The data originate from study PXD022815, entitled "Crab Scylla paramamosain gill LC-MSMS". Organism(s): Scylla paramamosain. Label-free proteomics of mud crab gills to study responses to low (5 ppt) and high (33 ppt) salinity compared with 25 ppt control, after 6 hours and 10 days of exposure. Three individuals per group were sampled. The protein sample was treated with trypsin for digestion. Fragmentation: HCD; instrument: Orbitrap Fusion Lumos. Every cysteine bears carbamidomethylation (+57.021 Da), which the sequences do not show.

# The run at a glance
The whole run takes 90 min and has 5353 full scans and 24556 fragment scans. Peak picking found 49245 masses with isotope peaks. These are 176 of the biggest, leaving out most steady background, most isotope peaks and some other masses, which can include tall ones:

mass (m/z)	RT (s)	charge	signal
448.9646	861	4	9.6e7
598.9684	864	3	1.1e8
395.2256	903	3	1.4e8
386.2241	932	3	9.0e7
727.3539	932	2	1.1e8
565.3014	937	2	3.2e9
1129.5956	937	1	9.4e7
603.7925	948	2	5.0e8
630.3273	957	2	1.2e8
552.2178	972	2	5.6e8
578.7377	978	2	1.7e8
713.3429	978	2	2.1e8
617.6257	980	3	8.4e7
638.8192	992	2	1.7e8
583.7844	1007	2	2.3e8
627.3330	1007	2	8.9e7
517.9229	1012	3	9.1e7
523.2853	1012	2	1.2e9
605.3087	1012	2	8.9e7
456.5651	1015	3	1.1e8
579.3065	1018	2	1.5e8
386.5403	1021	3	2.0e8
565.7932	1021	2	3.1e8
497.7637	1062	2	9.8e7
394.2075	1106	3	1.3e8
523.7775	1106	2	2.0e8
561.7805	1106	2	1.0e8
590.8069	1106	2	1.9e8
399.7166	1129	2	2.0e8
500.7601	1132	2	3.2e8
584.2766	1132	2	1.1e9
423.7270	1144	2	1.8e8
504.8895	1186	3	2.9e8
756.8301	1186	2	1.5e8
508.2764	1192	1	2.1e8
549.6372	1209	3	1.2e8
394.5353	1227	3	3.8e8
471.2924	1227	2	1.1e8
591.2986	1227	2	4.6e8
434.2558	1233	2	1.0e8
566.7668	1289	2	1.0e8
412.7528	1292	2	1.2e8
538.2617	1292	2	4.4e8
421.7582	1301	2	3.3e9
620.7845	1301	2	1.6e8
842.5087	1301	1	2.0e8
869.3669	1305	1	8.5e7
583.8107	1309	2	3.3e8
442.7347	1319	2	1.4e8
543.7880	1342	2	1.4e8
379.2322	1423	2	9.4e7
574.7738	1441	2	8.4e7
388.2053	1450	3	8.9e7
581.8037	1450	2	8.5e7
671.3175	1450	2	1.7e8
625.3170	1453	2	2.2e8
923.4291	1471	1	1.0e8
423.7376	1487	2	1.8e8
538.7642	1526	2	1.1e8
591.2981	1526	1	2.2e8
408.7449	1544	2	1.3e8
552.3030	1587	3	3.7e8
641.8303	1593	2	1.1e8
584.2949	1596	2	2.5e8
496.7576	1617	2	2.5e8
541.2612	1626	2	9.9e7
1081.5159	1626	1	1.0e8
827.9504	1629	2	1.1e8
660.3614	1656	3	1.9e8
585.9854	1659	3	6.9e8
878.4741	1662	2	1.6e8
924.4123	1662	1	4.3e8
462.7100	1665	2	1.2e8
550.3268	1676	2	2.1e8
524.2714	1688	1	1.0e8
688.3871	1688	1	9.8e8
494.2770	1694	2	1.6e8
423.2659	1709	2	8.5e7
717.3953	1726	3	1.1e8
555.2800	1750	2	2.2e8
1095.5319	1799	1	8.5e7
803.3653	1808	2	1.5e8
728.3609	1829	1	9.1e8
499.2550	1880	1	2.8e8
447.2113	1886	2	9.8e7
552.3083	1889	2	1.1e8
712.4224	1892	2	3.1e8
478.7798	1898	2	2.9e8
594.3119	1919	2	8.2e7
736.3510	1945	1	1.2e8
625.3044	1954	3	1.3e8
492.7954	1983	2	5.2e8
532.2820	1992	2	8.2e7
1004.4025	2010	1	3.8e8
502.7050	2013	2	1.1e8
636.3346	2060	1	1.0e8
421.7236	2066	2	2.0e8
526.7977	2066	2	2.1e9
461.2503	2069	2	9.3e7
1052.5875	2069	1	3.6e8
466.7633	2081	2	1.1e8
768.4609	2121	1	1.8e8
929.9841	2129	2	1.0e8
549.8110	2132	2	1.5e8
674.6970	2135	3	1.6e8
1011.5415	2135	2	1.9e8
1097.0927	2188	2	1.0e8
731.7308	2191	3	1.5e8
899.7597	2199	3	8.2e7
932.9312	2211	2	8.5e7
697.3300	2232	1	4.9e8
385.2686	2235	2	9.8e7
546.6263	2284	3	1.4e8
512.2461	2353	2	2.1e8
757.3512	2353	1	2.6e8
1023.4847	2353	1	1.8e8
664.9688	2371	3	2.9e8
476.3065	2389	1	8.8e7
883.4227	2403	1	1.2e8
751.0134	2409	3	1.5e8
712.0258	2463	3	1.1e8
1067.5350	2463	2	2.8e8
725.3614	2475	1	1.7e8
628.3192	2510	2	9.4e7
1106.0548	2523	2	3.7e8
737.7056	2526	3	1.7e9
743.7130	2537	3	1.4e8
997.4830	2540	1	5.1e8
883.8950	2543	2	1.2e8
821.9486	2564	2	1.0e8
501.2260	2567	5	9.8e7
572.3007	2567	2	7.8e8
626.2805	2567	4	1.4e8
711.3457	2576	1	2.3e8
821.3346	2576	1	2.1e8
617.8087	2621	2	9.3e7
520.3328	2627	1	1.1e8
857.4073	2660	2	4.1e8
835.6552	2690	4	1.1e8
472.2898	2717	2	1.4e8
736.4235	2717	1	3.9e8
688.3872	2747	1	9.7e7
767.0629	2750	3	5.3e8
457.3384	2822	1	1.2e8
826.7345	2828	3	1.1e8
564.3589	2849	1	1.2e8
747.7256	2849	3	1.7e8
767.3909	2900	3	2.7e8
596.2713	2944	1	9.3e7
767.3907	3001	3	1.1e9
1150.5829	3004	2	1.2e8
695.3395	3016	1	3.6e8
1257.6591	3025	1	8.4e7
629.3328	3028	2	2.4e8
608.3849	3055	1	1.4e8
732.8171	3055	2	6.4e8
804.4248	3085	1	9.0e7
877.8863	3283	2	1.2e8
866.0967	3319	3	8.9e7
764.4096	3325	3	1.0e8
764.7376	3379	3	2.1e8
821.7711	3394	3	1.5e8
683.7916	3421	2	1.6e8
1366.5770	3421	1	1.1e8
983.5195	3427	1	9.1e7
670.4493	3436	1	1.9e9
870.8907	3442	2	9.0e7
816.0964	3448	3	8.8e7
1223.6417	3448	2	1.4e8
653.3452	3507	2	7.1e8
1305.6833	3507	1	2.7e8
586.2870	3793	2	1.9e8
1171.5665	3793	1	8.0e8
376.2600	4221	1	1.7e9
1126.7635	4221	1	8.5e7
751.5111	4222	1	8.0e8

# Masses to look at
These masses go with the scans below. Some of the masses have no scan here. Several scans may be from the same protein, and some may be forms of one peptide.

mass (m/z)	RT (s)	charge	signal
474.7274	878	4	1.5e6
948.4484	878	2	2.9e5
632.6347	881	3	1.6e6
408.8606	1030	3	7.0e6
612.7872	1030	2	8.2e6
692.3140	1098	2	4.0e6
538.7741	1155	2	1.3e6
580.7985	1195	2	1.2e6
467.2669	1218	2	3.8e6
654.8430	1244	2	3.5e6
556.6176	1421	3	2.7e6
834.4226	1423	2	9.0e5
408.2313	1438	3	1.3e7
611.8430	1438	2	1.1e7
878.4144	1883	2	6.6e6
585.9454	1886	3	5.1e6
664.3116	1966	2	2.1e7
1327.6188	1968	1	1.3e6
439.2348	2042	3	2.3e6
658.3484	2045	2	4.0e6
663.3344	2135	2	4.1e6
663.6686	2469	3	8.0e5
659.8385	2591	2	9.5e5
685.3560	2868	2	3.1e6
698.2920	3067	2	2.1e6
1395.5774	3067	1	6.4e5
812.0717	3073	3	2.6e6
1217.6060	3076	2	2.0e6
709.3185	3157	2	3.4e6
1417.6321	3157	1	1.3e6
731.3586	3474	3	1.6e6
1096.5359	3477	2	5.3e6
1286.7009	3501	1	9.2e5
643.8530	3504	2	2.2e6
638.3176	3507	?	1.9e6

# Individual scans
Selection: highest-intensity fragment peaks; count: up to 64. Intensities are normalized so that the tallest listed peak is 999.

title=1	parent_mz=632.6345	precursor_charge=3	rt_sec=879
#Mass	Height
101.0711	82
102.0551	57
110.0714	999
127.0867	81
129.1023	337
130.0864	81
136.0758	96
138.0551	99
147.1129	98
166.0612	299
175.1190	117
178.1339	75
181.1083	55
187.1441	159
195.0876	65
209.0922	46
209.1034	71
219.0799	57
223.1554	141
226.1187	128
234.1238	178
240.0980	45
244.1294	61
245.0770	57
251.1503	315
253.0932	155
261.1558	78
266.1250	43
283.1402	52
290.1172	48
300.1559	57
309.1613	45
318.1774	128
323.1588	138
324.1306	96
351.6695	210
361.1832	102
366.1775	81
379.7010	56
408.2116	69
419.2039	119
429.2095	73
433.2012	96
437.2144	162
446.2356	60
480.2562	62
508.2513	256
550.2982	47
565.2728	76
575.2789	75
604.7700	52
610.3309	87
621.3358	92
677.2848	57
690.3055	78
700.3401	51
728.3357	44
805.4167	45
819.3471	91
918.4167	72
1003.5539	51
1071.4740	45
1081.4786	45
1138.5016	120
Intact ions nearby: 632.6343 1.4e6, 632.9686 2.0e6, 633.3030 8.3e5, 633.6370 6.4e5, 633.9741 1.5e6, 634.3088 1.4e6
Explained peaks: 101.0711 [immonium Q], 102.0551 [immonium E], 110.0714 [immonium H], 129.1023 [y1-H2O], 130.0864 [y1-NH3], 136.0758 [immonium Y], 147.1129 [y1], 181.1083 [int. AH-CO], 195.0876 [int. HG], 209.1034 [int. AH], 223.1554 [a2], 244.1294 [y2-NH3], 245.0770 [int. ED], 251.1503 [b2], 253.0932 [int. HD], 261.1558 [y2], 266.1250 [int. AHG], 300.1559 [int. DAI], 318.1774 [y3], 324.1306 [int. HDA], 366.1775 [b3], 379.7010 [b7(2+)], 408.2116 [b8(2+)], 419.2039 [b4-H2O], 429.2095 [y4-NH3], 437.2144 [b4], 446.2356 [y4], 550.2982 [b5], 575.2789 [y5], 621.3358 [b6], 690.3055 [y6], 819.3471 [y7], 918.4167 [y8], 1081.4786 [y9], 1138.5016 [y10]
Call: IHDAIAHGYVEDEQGNK
Conf.: confident
Runners-up: none close

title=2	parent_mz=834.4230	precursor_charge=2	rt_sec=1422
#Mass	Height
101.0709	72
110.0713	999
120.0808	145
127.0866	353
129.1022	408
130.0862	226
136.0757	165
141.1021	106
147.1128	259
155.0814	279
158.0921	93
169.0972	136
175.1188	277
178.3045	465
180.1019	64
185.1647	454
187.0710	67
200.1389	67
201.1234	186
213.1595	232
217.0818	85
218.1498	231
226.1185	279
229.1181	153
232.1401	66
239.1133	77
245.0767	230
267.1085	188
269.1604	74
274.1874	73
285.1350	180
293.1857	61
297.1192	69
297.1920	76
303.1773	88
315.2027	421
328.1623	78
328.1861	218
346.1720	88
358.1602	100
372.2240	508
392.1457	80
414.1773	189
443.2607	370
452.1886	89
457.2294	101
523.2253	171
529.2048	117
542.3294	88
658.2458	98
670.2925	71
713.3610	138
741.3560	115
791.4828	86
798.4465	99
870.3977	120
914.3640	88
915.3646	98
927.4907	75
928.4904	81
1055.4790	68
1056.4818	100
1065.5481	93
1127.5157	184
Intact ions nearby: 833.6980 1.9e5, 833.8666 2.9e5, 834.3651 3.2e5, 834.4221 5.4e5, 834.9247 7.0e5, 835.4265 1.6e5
Explained peaks: 110.0713 [immonium H], 120.0808 [immonium F], 127.0866 [int. GP-CO], 129.1022 [y1-H2O], 130.0862 [y1-NH3], 141.1021 [int. PA-CO], 147.1128 [y1], 155.0814 [int. GP], 169.0972 [int. PA], 185.1647 [a2], 200.1389 [y2-H2O], 201.1234 [y2-NH3], 213.1595 [b2], 217.0818 [int. DE-CO], 218.1498 [y2], 226.1185 [int. AGP], 229.1181 [int. ID], 239.1133 [int. HE-CO], 245.0767 [int. DE], 267.1085 [int. HE], 285.1350 [int. FH], 297.1920 [y3-H2O], 315.2027 [y3], 328.1861 [b3], 358.1602 [int. IDE], 372.2240 [y4], 392.1457 [int. DEF], 414.1773 [int. EFH], 443.2607 [y5], 452.1886 [int. HEAN], 457.2294 [b4], 529.2048 [int. DEFH], 542.3294 [y6], 713.3610 [a6], 741.3560 [b6], 798.4465 [y9], 870.3977 [b7], 927.4907 [y10], 928.4904 [y10+i], 1055.4790 [b9]
Call: VIDEFHEANAVAGPAK
Conf.: confident
Runners-up: none close

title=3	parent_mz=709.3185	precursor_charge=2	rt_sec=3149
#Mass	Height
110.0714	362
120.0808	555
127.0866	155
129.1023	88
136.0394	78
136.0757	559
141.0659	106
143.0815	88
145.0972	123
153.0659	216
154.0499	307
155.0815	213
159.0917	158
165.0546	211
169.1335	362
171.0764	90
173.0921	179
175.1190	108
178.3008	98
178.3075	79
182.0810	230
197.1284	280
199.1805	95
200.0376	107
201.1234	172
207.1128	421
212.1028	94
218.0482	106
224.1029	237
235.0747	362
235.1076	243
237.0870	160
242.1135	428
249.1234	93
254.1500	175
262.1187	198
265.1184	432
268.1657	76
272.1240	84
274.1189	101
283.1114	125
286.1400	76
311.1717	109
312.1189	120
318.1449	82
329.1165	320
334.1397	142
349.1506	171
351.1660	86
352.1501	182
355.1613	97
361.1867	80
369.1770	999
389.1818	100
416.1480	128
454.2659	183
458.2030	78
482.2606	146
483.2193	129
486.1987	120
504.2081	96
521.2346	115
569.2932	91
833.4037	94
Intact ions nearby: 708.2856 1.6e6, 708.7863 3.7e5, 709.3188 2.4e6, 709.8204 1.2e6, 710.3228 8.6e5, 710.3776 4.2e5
Explained peaks: 120.0808 [immonium F], 136.0757 [immonium Y], 145.0972 [a2], 155.0815 [b2-H2O], 173.0921 [b2], 182.0810 [y1], 242.1135 [b3-H2O], 254.1500 [int. PVG], 265.1184 [y2-CH4SO], 272.1240 [int. VGD], 286.1400 [int. GDI], 311.1717 [int. NPV], 329.1165 [y2], 349.1506 [int. SFN], 352.1501 [y3-CH4SO], 369.1770 [int. PVGD], 389.1818 [b4-H2O], 416.1480 [y3], 482.2606 [int. PVGDI], 504.2081 [b5-NH3], 521.2346 [b5], 569.2932 [int. PVGDIS], 833.4037 [y8-CH4SO]
Call: ATSFNPVGDISM[+15.9949]Y
Conf.: probable
Runners-up: none close

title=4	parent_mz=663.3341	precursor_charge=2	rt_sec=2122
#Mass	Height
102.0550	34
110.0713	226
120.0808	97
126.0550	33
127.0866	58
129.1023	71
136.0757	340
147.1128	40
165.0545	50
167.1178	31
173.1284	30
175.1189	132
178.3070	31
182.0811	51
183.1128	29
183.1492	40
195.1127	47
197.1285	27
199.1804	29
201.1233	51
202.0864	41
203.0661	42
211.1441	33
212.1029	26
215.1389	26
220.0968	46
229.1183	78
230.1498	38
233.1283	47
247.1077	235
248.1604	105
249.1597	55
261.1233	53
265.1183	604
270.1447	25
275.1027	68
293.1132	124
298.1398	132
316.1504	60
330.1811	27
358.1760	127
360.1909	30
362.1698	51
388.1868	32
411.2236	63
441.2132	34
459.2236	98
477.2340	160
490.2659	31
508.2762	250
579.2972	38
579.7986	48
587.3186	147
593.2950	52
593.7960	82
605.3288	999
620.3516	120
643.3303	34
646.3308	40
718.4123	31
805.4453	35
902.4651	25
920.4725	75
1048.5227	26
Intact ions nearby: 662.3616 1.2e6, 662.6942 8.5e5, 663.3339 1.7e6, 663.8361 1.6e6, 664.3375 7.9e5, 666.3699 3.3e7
Explained peaks: 102.0550 [a1], 129.1023 [y1-H2O], 136.0757 [immonium Y], 147.1128 [y1], 167.1178 [int. PP-CO], 173.1284 [int. SL-CO], 183.1128 [int. SL-H2O], 183.1492 [int. LP-CO], 195.1127 [int. PP], 201.1233 [int. SL], 203.0661 [int. DS], 211.1441 [int. LP], 229.1183 [int. ID], 230.1498 [y2-H2O], 233.1283 [int. PY-CO], 248.1604 [y2], 261.1233 [int. PY], 265.1183 [a2], 275.1027 [b2-H2O], 293.1132 [b2], 298.1398 [int. IDS-H2O], 316.1504 [int. IDS], 358.1760 [int. PPY], 362.1698 [int. PYT], 388.1868 [b3-H2O], 411.2236 [y3], 459.2236 [int. PPYT], 490.2659 [y4-H2O], 508.2762 [y4], 587.3186 [y5-H2O], 605.3288 [y5], 718.4123 [y6], 805.4453 [y7], 902.4651 [y8-H2O], 920.4725 [y8]
Call: EYIDSLPPYTK
Conf.: confident
Runners-up: none close

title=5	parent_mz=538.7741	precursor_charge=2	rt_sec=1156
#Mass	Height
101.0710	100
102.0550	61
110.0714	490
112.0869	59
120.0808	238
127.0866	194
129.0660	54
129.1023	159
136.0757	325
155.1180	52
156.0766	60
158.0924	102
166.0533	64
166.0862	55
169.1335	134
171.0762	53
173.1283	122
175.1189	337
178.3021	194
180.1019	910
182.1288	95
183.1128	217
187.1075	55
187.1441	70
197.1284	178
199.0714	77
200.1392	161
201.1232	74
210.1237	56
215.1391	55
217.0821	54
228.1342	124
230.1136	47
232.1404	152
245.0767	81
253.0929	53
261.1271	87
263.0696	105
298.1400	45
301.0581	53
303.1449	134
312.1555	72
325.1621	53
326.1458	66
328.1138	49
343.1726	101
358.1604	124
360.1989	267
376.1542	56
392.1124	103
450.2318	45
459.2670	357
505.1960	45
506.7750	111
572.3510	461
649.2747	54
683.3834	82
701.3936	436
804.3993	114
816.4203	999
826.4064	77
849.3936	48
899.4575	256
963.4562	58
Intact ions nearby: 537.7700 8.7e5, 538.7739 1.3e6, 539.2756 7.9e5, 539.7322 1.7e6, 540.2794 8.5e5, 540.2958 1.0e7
Explained peaks: 101.0710 [immonium Q], 102.0550 [immonium E], 112.0869 [immonium R-NH3], 158.0924 [y1-NH3], 175.1189 [y1], 197.1284 [b2-CH4SO], 232.1404 [y2], 261.1271 [b2], 312.1555 [b3-CH4SO], 343.1726 [y3-NH3], 358.1604 [int. DEL], 360.1989 [y3], 376.1542 [b3], 392.1124 [int. M[+15.9949]DE], 459.2670 [y4], 505.1960 [b4], 506.7750 [prec-CH4SO(2+)], 572.3510 [y5], 683.3834 [y6-H2O], 701.3936 [y6], 816.4203 [y7], 899.4575 [y8-CH4SO], 963.4562 [y8]
Call: LM[+15.9949]DELVQGR
Conf.: confident
Runners-up: none close

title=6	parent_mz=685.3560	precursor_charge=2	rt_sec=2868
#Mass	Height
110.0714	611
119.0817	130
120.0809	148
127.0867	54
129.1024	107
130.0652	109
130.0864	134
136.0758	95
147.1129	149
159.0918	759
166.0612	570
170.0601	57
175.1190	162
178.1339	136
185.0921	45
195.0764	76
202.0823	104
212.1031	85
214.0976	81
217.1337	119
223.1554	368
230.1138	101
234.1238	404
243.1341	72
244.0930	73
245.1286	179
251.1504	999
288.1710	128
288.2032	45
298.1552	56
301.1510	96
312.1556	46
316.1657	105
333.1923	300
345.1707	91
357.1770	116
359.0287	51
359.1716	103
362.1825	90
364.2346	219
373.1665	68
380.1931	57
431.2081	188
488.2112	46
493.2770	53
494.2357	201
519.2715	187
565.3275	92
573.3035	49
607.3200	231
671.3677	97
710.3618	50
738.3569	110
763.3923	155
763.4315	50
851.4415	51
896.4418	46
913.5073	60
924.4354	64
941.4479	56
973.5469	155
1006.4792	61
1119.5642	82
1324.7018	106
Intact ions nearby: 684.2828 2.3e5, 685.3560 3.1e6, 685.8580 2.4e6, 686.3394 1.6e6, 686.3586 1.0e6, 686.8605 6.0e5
Explained peaks: 110.0714 [immonium H], 120.0809 [immonium F], 129.1024 [y1-H2O], 130.0864 [y1-NH3], 147.1129 [y1], 159.0918 [immonium W], 212.1031 [int. NP], 217.1337 [int. PF-CO], 223.1554 [a2], 243.1341 [int. LE], 244.0930 [int. EN], 245.1286 [int. PF], 251.1504 [b2], 316.1657 [y2-NH3], 333.1923 [y2], 345.1707 [int. WW-CO], 357.1770 [int. LEN], 359.1716 [int. NPF], 362.1825 [int. HLE-H2O], 364.2346 [b3], 373.1665 [int. WW], 380.1931 [int. HLE], 431.2081 [int. PFW], 488.2112 [int. ENPF], 493.2770 [b4], 494.2357 [int. HLEN], 519.2715 [y3], 607.3200 [b5], 763.3923 [y5], 851.4415 [b7], 1006.4792 [y7], 1119.5642 [y8]
Call: IHLENPFWWK
Conf.: confident
Runners-up: none close

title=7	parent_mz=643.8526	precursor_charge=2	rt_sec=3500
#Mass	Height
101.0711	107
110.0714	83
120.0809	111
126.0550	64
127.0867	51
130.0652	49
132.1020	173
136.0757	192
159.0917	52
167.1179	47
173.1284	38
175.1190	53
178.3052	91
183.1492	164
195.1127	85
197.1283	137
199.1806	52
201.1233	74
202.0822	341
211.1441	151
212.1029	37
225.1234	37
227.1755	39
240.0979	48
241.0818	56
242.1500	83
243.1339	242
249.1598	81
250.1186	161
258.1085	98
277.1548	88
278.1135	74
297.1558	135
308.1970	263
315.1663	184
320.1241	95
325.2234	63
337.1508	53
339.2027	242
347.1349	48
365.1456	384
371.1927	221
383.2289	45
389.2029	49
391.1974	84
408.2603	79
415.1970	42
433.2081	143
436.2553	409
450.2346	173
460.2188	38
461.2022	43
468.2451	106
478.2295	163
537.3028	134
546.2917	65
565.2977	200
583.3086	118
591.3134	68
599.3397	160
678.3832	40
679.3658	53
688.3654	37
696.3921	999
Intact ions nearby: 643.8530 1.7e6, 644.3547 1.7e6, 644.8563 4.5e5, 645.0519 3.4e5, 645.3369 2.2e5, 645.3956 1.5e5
Explained peaks: 101.0711 [immonium Q], 132.1020 [y1], 136.0757 [immonium Y], 173.1284 [a2], 201.1233 [b2], 243.1339 [y2-H2O], 297.1558 [b3-H2O], 308.1970 [int. LPP], 315.1663 [b3], 339.2027 [int. PLQ], 347.1349 [int. SNY-H2O], 365.1456 [int. SNY], 371.1927 [y3-H2O], 389.2029 [y3], 391.1974 [int. NYL], 436.2553 [int. PPLQ], 450.2346 [a4], 460.2188 [b4-H2O], 461.2022 [b4-NH3], 468.2451 [int. PLQE], 478.2295 [b4], 565.2977 [int. PPLQE], 591.3134 [b5], 599.3397 [y5], 678.3832 [y6-H2O], 679.3658 [y6-NH3], 688.3654 [b6], 696.3921 [y6]
Call: ISNYLPPLQEL
Conf.: confident
Runners-up: none close

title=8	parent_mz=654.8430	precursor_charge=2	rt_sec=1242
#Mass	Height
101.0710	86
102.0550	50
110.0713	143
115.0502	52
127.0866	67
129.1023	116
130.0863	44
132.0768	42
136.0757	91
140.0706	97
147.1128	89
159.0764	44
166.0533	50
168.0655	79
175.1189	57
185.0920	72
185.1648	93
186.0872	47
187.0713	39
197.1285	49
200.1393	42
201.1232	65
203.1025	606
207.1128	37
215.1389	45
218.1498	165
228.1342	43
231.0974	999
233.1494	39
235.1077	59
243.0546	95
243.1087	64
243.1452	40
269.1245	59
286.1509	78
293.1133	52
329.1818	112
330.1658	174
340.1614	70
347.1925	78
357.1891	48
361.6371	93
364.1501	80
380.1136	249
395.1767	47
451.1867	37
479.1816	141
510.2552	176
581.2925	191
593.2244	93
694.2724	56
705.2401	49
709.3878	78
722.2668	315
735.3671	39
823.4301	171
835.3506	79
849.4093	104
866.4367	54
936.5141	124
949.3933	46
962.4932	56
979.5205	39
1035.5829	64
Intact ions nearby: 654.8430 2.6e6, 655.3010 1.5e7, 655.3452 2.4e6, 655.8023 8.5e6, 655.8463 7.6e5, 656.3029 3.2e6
Explained peaks: 102.0550 [immonium E], 129.1023 [y1-H2O], 130.0863 [y1-NH3], 136.0757 [immonium Y], 147.1128 [y1], 200.1393 [y2-H2O], 201.1232 [y2-NH3], 203.1025 [a2], 207.1128 [int. AY-CO], 218.1498 [y2], 228.1342 [int. IN], 231.0974 [b2], 235.1077 [int. AY], 243.1452 [int. K[+43.0058]A], 286.1509 [int. NK[+43.0058]], 293.1133 [int. YE], 329.1818 [y3-H2O], 330.1658 [b3], 347.1925 [y3], 357.1891 [int. NK[+43.0058]A], 364.1501 [int. AYE], 510.2552 [y4], 581.2925 [y5], 735.3671 [y6-NH3], 849.4093 [y7-NH3], 866.4367 [y7], 962.4932 [b8], 979.5205 [y8]
Call: TEVINK[+43.0058]AYEAK
Conf.: likely
Runners-up: none close

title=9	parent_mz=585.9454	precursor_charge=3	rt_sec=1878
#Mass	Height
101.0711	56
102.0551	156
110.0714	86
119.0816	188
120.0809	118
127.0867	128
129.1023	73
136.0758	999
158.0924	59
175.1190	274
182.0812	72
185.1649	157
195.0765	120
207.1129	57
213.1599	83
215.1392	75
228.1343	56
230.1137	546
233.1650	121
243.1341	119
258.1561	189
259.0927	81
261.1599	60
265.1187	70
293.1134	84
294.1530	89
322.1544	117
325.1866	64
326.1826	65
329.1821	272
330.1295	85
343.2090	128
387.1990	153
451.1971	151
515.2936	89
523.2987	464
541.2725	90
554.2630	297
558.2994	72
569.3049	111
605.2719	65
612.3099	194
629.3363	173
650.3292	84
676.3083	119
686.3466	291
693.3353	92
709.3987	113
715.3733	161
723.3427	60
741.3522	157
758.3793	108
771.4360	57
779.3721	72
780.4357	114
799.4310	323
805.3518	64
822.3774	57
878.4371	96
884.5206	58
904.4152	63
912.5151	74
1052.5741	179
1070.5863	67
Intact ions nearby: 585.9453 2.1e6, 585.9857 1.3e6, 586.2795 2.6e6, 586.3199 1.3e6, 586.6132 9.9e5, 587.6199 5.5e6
Explained peaks: 101.0711 [immonium Q], 102.0551 [immonium E], 136.0758 [immonium Y], 158.0924 [y1-NH3], 175.1190 [y1], 230.1137 [b2], 258.1561 [y2-CH4SO], 322.1544 [y2], 329.1821 [b3], 330.1295 [int. EEA], 387.1990 [y3-CH4SO], 451.1971 [y3], 558.2994 [y4-CH4SO], 605.2719 [y4-NH3], 629.3363 [y5-CH4SO], 676.3083 [y5-NH3], 693.3353 [y5], 758.3793 [y6-CH4SO], 805.3518 [y6-NH3], 822.3774 [y6]
Call: TQVIEEAYEAK[+43.0058]EM[+15.9949]R
Conf.: probable
Runners-up: none close

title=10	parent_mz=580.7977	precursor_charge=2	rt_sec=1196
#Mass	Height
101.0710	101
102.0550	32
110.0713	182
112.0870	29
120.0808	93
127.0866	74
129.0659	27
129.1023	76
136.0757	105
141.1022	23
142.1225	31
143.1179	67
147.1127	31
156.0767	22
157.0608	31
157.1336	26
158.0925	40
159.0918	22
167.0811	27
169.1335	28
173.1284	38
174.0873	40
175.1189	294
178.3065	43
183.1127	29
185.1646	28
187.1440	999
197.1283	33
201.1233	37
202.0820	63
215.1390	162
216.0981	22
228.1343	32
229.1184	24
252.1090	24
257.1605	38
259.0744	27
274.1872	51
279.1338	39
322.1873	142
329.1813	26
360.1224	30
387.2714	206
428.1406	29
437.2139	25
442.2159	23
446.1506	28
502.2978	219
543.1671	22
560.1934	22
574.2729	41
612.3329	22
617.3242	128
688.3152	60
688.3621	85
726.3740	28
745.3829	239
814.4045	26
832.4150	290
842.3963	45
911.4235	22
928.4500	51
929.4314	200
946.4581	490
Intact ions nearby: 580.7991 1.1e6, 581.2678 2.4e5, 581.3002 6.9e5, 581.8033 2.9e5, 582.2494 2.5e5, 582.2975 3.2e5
Explained peaks: 101.0710 [int. GA-CO], 112.0870 [immonium R-NH3], 129.0659 [int. GA], 158.0925 [y1-NH3], 174.0873 [int. NS-CO], 175.1189 [y1], 187.1440 [a2], 197.1283 [b2-H2O], 201.1233 [int. DI-CO], 202.0820 [int. NS], 215.1390 [b2], 216.0981 [int. SGA], 228.1343 [int. LN], 229.1184 [int. DI], 257.1605 [y2-NH3], 274.1872 [y2], 329.1813 [b3], 387.2714 [y3], 502.2978 [y4], 617.3242 [y5], 688.3621 [y6], 745.3829 [y7], 814.4045 [y8-H2O], 832.4150 [y8], 928.4500 [y9-H2O], 929.4314 [y9-NH3], 946.4581 [y9]
Call: TLNSGAN[+0.9840]DIVR
Conf.: confident
Runners-up: none close

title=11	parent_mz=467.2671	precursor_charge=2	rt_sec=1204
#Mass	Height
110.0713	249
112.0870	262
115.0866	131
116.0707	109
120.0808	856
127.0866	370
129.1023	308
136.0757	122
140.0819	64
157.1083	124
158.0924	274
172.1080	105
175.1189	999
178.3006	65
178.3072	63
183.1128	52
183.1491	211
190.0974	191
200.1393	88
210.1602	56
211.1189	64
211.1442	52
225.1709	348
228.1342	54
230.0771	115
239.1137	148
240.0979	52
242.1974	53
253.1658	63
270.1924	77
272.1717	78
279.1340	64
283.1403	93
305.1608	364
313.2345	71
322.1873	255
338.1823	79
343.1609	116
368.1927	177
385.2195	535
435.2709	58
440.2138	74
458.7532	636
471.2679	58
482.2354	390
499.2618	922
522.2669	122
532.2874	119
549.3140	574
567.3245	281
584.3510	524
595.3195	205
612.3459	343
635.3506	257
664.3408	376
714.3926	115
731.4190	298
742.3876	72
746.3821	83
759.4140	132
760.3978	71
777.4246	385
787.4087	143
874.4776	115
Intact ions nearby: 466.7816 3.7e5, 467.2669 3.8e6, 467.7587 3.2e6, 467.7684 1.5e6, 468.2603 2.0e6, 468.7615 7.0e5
Explained peaks: 112.0870 [immonium R-NH3], 120.0808 [immonium F], 157.1083 [y1-H2O], 158.0924 [y1-NH3], 175.1189 [y1], 200.1393 [int. NI-CO], 228.1342 [int. NI], 230.0771 [int. DN], 242.1974 [a2], 253.1658 [b2-NH3], 270.1924 [b2], 305.1608 [y2-NH3], 322.1873 [y2], 343.1609 [int. IDN], 368.1927 [b3-NH3], 385.2195 [b3], 435.2709 [y3], 458.7532 [prec-NH3(2+)], 471.2679 [a4], 482.2354 [b4-NH3], 499.2618 [b4], 532.2874 [y4-NH3], 549.3140 [y4], 584.3510 [a5], 595.3195 [b5-NH3], 612.3459 [b5], 664.3408 [y5], 731.4190 [a6], 742.3876 [b6-NH3], 759.4140 [b6], 760.3978 [y6-NH3], 777.4246 [y6]
Call: RIDNIFR
Conf.: confident
Runners-up: none close

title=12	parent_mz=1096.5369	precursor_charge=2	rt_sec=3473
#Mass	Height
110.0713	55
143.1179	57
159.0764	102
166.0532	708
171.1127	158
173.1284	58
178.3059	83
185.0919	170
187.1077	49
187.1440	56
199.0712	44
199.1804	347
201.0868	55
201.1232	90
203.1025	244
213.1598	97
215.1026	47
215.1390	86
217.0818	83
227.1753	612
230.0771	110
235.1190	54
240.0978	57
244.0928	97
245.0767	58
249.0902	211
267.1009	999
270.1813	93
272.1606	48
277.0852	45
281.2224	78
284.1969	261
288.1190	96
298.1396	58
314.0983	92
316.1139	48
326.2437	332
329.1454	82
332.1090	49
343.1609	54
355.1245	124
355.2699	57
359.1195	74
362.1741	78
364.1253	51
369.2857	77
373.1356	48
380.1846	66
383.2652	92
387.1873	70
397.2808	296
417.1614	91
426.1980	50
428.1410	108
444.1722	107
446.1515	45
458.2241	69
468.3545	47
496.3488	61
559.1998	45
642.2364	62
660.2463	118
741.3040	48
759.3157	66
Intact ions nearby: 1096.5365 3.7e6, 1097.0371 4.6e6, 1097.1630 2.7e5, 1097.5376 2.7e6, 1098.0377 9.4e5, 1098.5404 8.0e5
Explained peaks: 143.1179 [int. VA-CO], 166.0532 [y1], 171.1127 [int. VA], 173.1284 [int. VT-CO], 187.1077 [int. DV-CO], 187.1440 [int. IT-CO], 199.0712 [int. TD-H2O], 199.1804 [a2], 201.0868 [int. AE], 201.1232 [int. VT], 203.1025 [y2-CH4SO], 213.1598 [int. LV], 215.1026 [int. DV], 215.1390 [int. IT], 217.0818 [int. TD], 227.1753 [b2], 230.0771 [int. ND], 244.0928 [int. QD], 245.0767 [int. DE], 249.0902 [y2-H2O], 267.1009 [y2], 270.1813 [int. VAV], 272.1606 [int. AVT], 284.1969 [int. LVA], 288.1190 [int. TDA], 314.0983 [int. DES-H2O], 316.1139 [int. DAE], 326.2437 [b3], 329.1454 [int. AEQ], 332.1090 [int. DES], 343.1609 [int. QDV], 355.1245 [int. EQD-H2O], 359.1195 [int. NDE], 362.1741 [y3-H2O], 369.2857 [a4], 373.1356 [int. EQD], 380.1846 [y3], 383.2652 [int. LVAV], 387.1873 [int. AVTD], 397.2808 [b4], 417.1614 [int. TDAE], 444.1722 [int. DAEQ], 446.1515 [int. NDES], 468.3545 [a5], 496.3488 [b5]
Call: LLVAVTDAEQDVNDESIITM[+15.9949]
Conf.: probable
Runners-up: none close

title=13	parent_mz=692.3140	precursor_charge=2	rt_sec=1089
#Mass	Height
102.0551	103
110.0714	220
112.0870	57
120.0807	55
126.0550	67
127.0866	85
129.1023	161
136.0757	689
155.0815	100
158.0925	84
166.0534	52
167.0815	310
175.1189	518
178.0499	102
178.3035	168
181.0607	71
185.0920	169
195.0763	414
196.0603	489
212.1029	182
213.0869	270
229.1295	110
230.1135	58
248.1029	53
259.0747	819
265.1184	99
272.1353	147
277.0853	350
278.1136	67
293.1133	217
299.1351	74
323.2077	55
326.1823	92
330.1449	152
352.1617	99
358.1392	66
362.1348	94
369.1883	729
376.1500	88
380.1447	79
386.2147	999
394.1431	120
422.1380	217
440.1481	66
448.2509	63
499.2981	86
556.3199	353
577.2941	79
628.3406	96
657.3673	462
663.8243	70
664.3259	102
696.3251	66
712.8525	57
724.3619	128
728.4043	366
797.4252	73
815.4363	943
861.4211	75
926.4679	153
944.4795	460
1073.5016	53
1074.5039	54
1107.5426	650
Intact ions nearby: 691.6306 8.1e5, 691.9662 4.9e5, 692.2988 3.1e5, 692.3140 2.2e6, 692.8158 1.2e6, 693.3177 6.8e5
Explained peaks: 102.0551 [a1], 112.0870 [immonium R-NH3], 136.0757 [immonium Y], 158.0925 [y1-NH3], 175.1189 [y1], 212.1029 [int. PN], 213.0869 [b2-CH4SO], 230.1135 [int. ATG], 259.0747 [b2-H2O], 265.1184 [int. YE-CO], 272.1353 [y2-NH3], 277.0853 [b2], 293.1133 [int. YE], 362.1348 [int. YES-H2O], 369.1883 [y3-NH3], 376.1500 [b3-CH4SO], 380.1447 [int. YES], 386.2147 [y3], 422.1380 [b3-H2O], 440.1481 [b3], 499.2981 [y4], 556.3199 [y5], 657.3673 [y6], 728.4043 [y7], 797.4252 [y8-H2O], 815.4363 [y8], 926.4679 [y9-H2O], 944.4795 [y9], 1107.5426 [y10]
Call: EM[+15.9949]YESATGIPNR
Conf.: confident
Runners-up: none close

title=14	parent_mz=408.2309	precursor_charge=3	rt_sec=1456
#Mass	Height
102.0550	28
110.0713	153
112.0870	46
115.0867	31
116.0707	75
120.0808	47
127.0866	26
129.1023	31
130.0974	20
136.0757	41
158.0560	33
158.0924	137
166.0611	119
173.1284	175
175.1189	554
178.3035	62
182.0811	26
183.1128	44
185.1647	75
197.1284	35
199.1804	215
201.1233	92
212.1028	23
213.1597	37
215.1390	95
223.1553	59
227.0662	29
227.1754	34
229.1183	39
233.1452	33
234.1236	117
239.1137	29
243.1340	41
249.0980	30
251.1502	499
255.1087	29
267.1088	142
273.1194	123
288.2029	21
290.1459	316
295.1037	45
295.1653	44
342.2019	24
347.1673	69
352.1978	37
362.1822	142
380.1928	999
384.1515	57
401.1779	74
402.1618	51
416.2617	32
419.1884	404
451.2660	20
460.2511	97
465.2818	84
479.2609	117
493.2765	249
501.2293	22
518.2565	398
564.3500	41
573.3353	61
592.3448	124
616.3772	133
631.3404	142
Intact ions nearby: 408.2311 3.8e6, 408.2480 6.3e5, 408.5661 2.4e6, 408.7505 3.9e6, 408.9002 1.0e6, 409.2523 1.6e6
Explained peaks: 102.0550 [immonium E], 110.0713 [immonium H], 112.0870 [immonium R-NH3], 158.0924 [y1-NH3], 175.1189 [y1], 185.1647 [int. IV-CO], 201.1233 [int. VE-CO], 213.1597 [int. IV], 215.1390 [int. EI-CO], 223.1553 [a2], 229.1183 [int. VE], 239.1137 [int. HE-CO], 243.1340 [int. EI], 249.0980 [int. HE-H2O], 251.1502 [b2], 267.1088 [int. HE], 273.1194 [y2-NH3], 290.1459 [y2], 342.2019 [int. EIV], 352.1978 [a3], 362.1822 [b3-H2O], 380.1928 [b3], 401.1779 [y3-H2O], 402.1618 [y3-NH3], 419.1884 [y3], 465.2818 [a4], 479.2609 [int. HEIV], 493.2765 [b4], 501.2293 [y4-NH3], 518.2565 [y4], 564.3500 [a5], 592.3448 [b5], 631.3404 [y5]
Call: IHEIVLVEDR
Conf.: confident
Runners-up: none close

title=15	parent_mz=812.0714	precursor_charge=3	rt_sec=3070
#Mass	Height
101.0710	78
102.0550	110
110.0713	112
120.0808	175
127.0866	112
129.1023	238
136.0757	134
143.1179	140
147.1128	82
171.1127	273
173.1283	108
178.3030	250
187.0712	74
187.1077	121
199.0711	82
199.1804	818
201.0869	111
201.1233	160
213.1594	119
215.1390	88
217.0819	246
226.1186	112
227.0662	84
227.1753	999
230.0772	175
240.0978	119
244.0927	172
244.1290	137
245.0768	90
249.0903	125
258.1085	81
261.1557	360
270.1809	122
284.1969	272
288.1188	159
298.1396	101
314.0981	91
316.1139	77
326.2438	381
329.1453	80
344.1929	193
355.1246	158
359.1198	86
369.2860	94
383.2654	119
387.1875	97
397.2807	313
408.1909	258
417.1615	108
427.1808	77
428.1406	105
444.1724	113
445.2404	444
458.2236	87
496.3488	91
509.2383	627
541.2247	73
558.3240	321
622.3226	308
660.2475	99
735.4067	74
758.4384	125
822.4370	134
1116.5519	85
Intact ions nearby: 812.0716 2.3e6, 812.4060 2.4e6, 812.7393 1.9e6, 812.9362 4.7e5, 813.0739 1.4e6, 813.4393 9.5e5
Compared with scan 12, this peptide measures about 242.13 Da heavier. Shared peaks include scan 12's b2, b3, b4 and b5. Shifted by that mass: that scan's y1 to 408.1909 (y3 here), y2 to 509.2383 (y4 here), y3 to 622.3226 (y5 here).
Explained peaks: 101.0710 [immonium Q], 102.0550 [immonium E], 129.1023 [y1-H2O], 147.1128 [y1], 199.1804 [a2], 227.1753 [b2], 244.1290 [y2-NH3], 261.1557 [y2], 270.1809 [int. VAV], 284.1969 [int. LVA], 288.1188 [int. TDA], 316.1139 [int. DAE], 326.2438 [b3], 329.1453 [int. AEQ], 344.1929 [y3-CH4SO], 359.1198 [int. NDE], 369.2860 [a4], 383.2654 [int. LVAV], 387.1875 [int. AVTD], 397.2807 [b4], 408.1909 [y3], 417.1615 [int. TDAE], 444.1724 [int. DAEQ], 445.2404 [y4-CH4SO], 496.3488 [b5], 509.2383 [y4], 558.3240 [y5-CH4SO], 622.3226 [y5], 735.4067 [y6], 758.4384 [y7-CH4SO], 822.4370 [y7], 1116.5519 [y10-CH4SO]
Call: LLVAVTDAEQDVNDESIITM[+15.9949]NK
Conf.: confident
Runners-up: none close

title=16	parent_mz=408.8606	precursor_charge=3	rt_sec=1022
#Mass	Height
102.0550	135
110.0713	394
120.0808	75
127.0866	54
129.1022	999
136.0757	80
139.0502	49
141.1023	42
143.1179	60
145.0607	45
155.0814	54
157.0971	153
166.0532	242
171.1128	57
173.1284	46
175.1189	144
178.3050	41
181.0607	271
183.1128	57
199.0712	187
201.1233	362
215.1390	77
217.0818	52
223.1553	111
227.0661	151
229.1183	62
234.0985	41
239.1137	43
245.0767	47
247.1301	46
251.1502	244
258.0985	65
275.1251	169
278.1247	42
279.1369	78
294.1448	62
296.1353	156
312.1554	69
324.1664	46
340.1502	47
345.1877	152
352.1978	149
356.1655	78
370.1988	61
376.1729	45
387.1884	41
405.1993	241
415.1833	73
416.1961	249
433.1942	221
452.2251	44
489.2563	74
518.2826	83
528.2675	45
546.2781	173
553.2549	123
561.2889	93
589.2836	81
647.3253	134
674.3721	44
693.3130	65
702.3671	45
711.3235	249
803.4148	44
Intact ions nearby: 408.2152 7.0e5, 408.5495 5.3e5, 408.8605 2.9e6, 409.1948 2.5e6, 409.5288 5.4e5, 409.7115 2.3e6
Explained peaks: 102.0550 [a1], 110.0713 [immonium H], 166.0532 [y1], 215.1390 [y2-CH4SO], 217.0818 [a2], 227.0661 [b2-H2O], 245.0767 [b2], 278.1247 [int. GTH-H2O], 279.1369 [y2], 296.1353 [int. GTH], 324.1664 [y6-CH4SO(2+)], 340.1502 [b3-H2O], 352.1978 [y3-CH4SO], 356.1655 [y6(2+)], 376.1729 [int. THH], 387.1884 [a4], 415.1833 [b4], 416.1961 [y3], 433.1942 [int. GTHH], 489.2563 [y4-CH4SO], 553.2549 [y4], 647.3253 [y6-CH4SO], 693.3130 [y6-H2O], 711.3235 [y6], 803.4148 [y8-CH4SO]
Call: EDIGVGTHHLM[+15.9949]
Conf.: confident
Runners-up: none close

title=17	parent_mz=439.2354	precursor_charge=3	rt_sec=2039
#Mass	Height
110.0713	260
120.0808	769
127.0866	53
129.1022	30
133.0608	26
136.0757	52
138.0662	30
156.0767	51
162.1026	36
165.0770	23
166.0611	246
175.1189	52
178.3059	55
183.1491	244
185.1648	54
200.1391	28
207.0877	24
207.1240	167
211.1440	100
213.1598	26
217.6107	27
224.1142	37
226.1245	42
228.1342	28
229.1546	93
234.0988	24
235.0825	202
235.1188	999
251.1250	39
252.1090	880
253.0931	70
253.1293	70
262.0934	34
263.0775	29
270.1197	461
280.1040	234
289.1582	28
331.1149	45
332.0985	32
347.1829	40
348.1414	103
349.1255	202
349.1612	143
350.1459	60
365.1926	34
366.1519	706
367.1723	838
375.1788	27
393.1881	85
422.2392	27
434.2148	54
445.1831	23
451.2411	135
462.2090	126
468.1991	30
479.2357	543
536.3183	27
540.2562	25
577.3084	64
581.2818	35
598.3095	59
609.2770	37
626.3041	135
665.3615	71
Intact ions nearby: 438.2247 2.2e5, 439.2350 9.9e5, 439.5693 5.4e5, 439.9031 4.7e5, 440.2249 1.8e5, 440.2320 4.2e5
Explained peaks: 110.0713 [immonium H], 120.0808 [immonium F], 133.0608 [y1], 183.1491 [int. IP-CO], 200.1391 [int. NI-CO], 207.1240 [int. PH-CO], 211.1440 [int. IP], 224.1142 [a2], 228.1342 [int. NI], 234.0988 [b2-H2O], 235.0825 [b2-NH3], 235.1188 [int. PH], 252.1090 [b2], 253.0931 [y2-NH3], 270.1197 [y2], 289.1582 [y5(2+)], 348.1414 [b3-H2O], 349.1255 [b3-NH3], 349.1612 [y3-H2O], 350.1459 [y3-NH3], 365.1926 [int. HNI], 366.1519 [b3], 367.1723 [y3], 451.2411 [a4], 462.2090 [b4-NH3], 479.2357 [b4], 577.3084 [y5], 598.3095 [a5], 609.2770 [b5-NH3], 626.3041 [b5]
Call: NHNIFIPIPHN
Conf.: confident
Runners-up: none close

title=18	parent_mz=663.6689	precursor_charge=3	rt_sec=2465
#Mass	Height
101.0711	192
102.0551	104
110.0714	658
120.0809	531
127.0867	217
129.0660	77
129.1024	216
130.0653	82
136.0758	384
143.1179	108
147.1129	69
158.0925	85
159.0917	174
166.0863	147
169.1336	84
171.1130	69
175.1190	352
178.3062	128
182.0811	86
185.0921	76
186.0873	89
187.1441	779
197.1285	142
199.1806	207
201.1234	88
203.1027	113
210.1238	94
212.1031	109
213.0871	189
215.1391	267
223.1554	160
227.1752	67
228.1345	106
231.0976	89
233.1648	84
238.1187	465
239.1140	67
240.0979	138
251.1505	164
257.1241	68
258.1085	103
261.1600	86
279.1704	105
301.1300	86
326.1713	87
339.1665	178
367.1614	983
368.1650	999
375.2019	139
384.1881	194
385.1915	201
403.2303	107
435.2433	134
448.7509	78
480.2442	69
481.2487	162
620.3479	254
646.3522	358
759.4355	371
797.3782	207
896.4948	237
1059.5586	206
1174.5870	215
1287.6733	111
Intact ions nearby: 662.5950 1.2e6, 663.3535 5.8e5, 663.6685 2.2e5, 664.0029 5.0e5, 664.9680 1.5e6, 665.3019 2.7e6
Explained peaks: 101.0711 [immonium Q], 102.0551 [immonium E], 110.0714 [immonium H], 136.0758 [immonium Y], 158.0925 [y1-NH3], 175.1190 [y1], 187.1441 [a2], 197.1285 [b2-H2O], 215.1391 [b2], 375.2019 [y3], 448.7509 [y8(2+)], 646.3522 [y6], 759.4355 [y7], 896.4948 [y8], 1059.5586 [y9], 1174.5870 [y10], 1287.6733 [y11]
Call: TLTEQEIDYHLSAIAER
Conf.: confident
Runners-up: none close

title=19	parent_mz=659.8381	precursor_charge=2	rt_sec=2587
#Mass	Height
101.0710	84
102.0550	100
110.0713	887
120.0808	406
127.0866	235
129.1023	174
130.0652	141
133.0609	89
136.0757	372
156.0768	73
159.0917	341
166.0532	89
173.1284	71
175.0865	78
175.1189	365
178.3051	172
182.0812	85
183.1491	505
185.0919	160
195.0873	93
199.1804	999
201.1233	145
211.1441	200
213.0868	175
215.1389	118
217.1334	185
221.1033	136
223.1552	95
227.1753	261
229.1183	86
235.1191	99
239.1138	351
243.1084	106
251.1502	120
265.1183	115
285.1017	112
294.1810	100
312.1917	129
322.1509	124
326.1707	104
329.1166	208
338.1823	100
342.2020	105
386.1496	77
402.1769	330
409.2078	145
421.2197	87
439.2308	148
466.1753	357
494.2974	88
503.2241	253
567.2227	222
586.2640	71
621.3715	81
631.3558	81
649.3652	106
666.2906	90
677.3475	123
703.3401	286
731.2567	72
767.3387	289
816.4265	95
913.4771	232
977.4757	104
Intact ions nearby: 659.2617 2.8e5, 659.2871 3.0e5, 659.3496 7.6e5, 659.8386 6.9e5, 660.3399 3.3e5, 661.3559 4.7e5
Explained peaks: 110.0713 [immonium H], 136.0757 [immonium Y], 182.0812 [y1], 199.1804 [a2], 227.1753 [b2], 265.1183 [y2-CH4SO], 294.1810 [int. PIT-H2O], 312.1917 [int. PIT], 326.1707 [int. LDP], 329.1166 [y2], 338.1823 [int. VTH], 342.2020 [b3], 386.1496 [int. THM[+15.9949]], 402.1769 [y3-CH4SO], 439.2308 [int. TVTH], 466.1753 [y3], 503.2241 [y4-CH4SO], 567.2227 [y4], 649.3652 [int. PITVTH], 666.2906 [y5], 703.3401 [y6-CH4SO], 767.3387 [y6], 816.4265 [y7-CH4SO], 913.4771 [y8-CH4SO], 977.4757 [y8]
Call: LLDPITVTHM[+15.9949]Y
Conf.: confident
Runners-up: none close

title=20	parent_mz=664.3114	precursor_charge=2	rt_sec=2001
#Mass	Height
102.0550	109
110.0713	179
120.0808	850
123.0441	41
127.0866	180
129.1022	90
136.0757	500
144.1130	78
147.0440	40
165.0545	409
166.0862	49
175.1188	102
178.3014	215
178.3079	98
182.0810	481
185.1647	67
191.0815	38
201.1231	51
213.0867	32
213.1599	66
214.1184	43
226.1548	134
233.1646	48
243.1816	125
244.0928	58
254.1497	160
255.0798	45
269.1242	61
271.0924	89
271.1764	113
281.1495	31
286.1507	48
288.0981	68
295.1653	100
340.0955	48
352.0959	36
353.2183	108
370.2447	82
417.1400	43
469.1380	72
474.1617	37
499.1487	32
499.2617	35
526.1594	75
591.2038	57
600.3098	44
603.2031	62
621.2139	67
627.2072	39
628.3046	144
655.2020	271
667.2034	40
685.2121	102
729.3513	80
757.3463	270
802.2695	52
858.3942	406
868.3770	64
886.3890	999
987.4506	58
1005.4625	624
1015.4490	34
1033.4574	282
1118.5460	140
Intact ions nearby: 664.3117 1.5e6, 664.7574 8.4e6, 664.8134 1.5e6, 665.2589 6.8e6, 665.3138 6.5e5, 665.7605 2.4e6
Explained peaks: 102.0550 [a1], 120.0808 [immonium F], 136.0757 [immonium Y], 182.0810 [y1], 214.1184 [int. VN], 244.0928 [int. NE], 269.1242 [b2-NH3], 286.1507 [b2], 295.1653 [y2], 499.2617 [b4], 600.3098 [a5], 628.3046 [b5], 729.3513 [a6], 757.3463 [b6], 858.3942 [a7], 868.3770 [b7-H2O], 886.3890 [b7], 1005.4625 [a8], 1015.4490 [b8-H2O], 1033.4574 [b8]
Call: ERVNEEEFIY
Conf.: confident
Runners-up: none close

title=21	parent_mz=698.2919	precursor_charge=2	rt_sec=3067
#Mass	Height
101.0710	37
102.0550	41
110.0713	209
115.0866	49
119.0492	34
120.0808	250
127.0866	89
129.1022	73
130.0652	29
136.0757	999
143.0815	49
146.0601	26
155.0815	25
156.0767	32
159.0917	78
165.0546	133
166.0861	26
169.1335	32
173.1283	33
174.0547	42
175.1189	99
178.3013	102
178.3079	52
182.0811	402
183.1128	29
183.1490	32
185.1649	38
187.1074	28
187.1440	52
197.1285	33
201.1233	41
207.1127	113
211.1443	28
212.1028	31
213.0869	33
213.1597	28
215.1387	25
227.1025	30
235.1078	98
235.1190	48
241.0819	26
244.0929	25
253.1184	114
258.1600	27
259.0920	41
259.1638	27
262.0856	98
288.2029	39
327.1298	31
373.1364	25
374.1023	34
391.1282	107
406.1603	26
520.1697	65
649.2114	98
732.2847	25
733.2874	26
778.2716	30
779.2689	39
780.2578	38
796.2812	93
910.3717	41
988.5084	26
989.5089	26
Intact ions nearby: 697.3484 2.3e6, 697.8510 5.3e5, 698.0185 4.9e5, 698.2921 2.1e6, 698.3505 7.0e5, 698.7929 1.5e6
Explained peaks: 102.0550 [immonium E], 115.0866 [int. AA-CO], 120.0808 [immonium F], 136.0757 [immonium Y], 143.0815 [int. AA], 182.0811 [y1], 235.1078 [y2-H2O], 241.0819 [int. EE-H2O], 244.0929 [int. NE], 253.1184 [y2], 259.0920 [int. EE], 262.0856 [b2], 327.1298 [b3-CH4SO], 373.1364 [int. NEE], 374.1023 [b3-NH3], 391.1282 [b3], 406.1603 [int. EEF], 520.1697 [b4], 649.2114 [b5], 732.2847 [b6-CH4SO], 778.2716 [b6-H2O], 796.2812 [b6]
Call: M[+15.9949]NEEEFIYAAY
Conf.: confident
Runners-up: none close

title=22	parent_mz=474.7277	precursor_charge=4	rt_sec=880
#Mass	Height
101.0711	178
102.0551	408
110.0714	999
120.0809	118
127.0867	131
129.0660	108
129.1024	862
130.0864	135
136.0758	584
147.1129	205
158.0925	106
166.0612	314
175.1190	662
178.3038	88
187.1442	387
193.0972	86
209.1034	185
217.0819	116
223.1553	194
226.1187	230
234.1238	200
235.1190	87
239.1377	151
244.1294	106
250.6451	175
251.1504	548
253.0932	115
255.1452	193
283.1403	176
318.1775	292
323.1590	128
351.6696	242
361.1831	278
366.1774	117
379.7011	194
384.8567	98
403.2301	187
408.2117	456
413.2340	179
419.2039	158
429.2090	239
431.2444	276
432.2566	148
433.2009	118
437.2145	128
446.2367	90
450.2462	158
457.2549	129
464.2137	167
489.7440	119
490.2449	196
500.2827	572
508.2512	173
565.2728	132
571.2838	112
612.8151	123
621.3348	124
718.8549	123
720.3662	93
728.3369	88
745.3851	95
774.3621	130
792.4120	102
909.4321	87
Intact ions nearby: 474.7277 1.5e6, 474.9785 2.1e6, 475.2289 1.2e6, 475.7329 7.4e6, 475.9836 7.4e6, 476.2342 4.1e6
The same neutral mass as scan 1, at another charge and at about the same time. Recurring here: scan 1's b3, b4, b6, b7(2+), b8(2+), y1, y3 and y4.
Explained peaks: 101.0711 [immonium Q], 102.0551 [immonium E], 110.0714 [immonium H], 129.1024 [y1-H2O], 130.0864 [y1-NH3], 136.0758 [immonium Y], 147.1129 [y1], 223.1553 [a2], 244.1294 [y2-NH3], 251.1504 [b2], 318.1775 [y3], 366.1774 [b3], 379.7011 [b7(2+)], 408.2117 [b8(2+)], 419.2039 [b4-H2O], 429.2090 [y4-NH3], 437.2145 [b4], 446.2367 [y4], 489.7440 [b9(2+)], 621.3348 [b6]
Call: IHDAIAHGYVEDEQGNK
Conf.: confident
Runners-up: none close

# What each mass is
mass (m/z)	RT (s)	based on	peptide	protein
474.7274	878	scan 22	IHDAIAHGYVEDEQGNK	a variant or close relative of Cryptocyanin (A0AAW0UFM7)
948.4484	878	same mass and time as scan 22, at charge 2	IHDAIAHGYVEDEQGNK	a variant or close relative of Cryptocyanin (A0AAW0UFM7)
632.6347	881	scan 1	IHDAIAHGYVEDEQGNK	a variant or close relative of Cryptocyanin (A0AAW0UFM7)
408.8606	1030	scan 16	EDIGVGTHHLM[+15.9949]	Cryptocyanin (A0AAW0UFM7)
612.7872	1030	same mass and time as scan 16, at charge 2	EDIGVGTHHLM[+15.9949]	Cryptocyanin (A0AAW0UFM7)
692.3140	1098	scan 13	EM[+15.9949]YESATGIPNR	Cryptocyanin (A0AAW0UFM7)
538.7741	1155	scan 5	LM[+15.9949]DELVQGR	Cryptocyanin (A0AAW0UFM7) (or a close relative)
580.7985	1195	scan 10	TLNSGAN[+0.9840]DIVR	Cryptocyanin (A0AAW0UFM7)
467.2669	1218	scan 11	RIDNIFR	Cryptocyanin (A0AAW0UFM7)
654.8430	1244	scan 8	TEVINK[+43.0058]AYEAK (uncertain)	Cryptocyanin (A0AAW0UFM7), if the peptide is right
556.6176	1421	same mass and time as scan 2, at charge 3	VIDEFHEANAVAGPAK	SpTGase
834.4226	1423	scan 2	VIDEFHEANAVAGPAK	SpTGase
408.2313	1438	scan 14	IHEIVLVEDR	a variant or close relative of Cryptocyanin (A0AAW0UFM7)
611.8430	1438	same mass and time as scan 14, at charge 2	IHEIVLVEDR	a variant or close relative of Cryptocyanin (A0AAW0UFM7)
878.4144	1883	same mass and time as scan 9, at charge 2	TQVIEEAYEAK[+43.0058]EM[+15.9949]R	a variant or close relative of Cryptocyanin (A0AAW0UFM7)
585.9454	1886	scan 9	TQVIEEAYEAK[+43.0058]EM[+15.9949]R	a variant or close relative of Cryptocyanin (A0AAW0UFM7)
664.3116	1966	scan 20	ERVNEEEFIY	a variant or close relative of Cryptocyanin (A0AAW0UFM7)
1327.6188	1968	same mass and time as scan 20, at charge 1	ERVNEEEFIY	a variant or close relative of Cryptocyanin (A0AAW0UFM7)
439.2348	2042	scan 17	NHNIFIPIPHN	a variant or close relative of Cryptocyanin (A0AAW0UFM7)
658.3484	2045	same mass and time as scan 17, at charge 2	NHNIFIPIPHN	a variant or close relative of Cryptocyanin (A0AAW0UFM7)
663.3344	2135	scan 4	EYIDSLPPYTK	Cryptocyanin (A0AAW0UFM7)
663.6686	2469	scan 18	TLTEQEIDYHLSAIAER	Proteasome subunit alpha type (A0AAW0V037)
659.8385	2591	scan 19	LLDPITVTHM[+15.9949]Y	Proteasome subunit alpha type (A0AAW0V037)
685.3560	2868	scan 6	IHLENPFWWK	Cryptocyanin (A0AAW0UFM7)
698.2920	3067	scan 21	M[+15.9949]NEEEFIYAAY	Cryptocyanin (A0AAW0UFM7)
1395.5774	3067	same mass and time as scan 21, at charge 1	M[+15.9949]NEEEFIYAAY	Cryptocyanin (A0AAW0UFM7)
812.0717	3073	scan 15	LLVAVTDAEQDVNDESIITM[+15.9949]NK	Cryptocyanin (A0AAW0UFM7)
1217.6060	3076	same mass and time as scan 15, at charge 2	LLVAVTDAEQDVNDESIITM[+15.9949]NK	Cryptocyanin (A0AAW0UFM7)
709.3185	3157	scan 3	ATSFNPVGDISM[+15.9949]Y	a variant or close relative of Cryptocyanin (A0AAW0UFM7)
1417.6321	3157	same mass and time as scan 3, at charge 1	ATSFNPVGDISM[+15.9949]Y	a variant or close relative of Cryptocyanin (A0AAW0UFM7)
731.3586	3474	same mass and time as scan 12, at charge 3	LLVAVTDAEQDVNDESIITM[+15.9949]	Cryptocyanin (A0AAW0UFM7)
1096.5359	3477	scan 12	LLVAVTDAEQDVNDESIITM[+15.9949]	Cryptocyanin (A0AAW0UFM7)
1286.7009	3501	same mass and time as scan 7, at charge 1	ISNYLPPLQEL	Cryptocyanin (A0AAW0UFM7)
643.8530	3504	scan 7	ISNYLPPLQEL	Cryptocyanin (A0AAW0UFM7)
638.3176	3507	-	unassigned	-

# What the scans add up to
- Scans 1, 3, 4, 5, 6, 7, 9, 10, 11, 12, 13, 14, 15, 16, 17, 20, 21 and 22: 17 peptides of Cryptocyanin (O3P69_003807, A0AAW0UFM7) or of its close relatives. Scan 8 may belong here too.
- Scans 18 and 19: 2 peptides of Proteasome subunit alpha type (O3P69_001836, A0AAW0V037). These scans cover residues 60-70 and 229-245 of its 246 residues.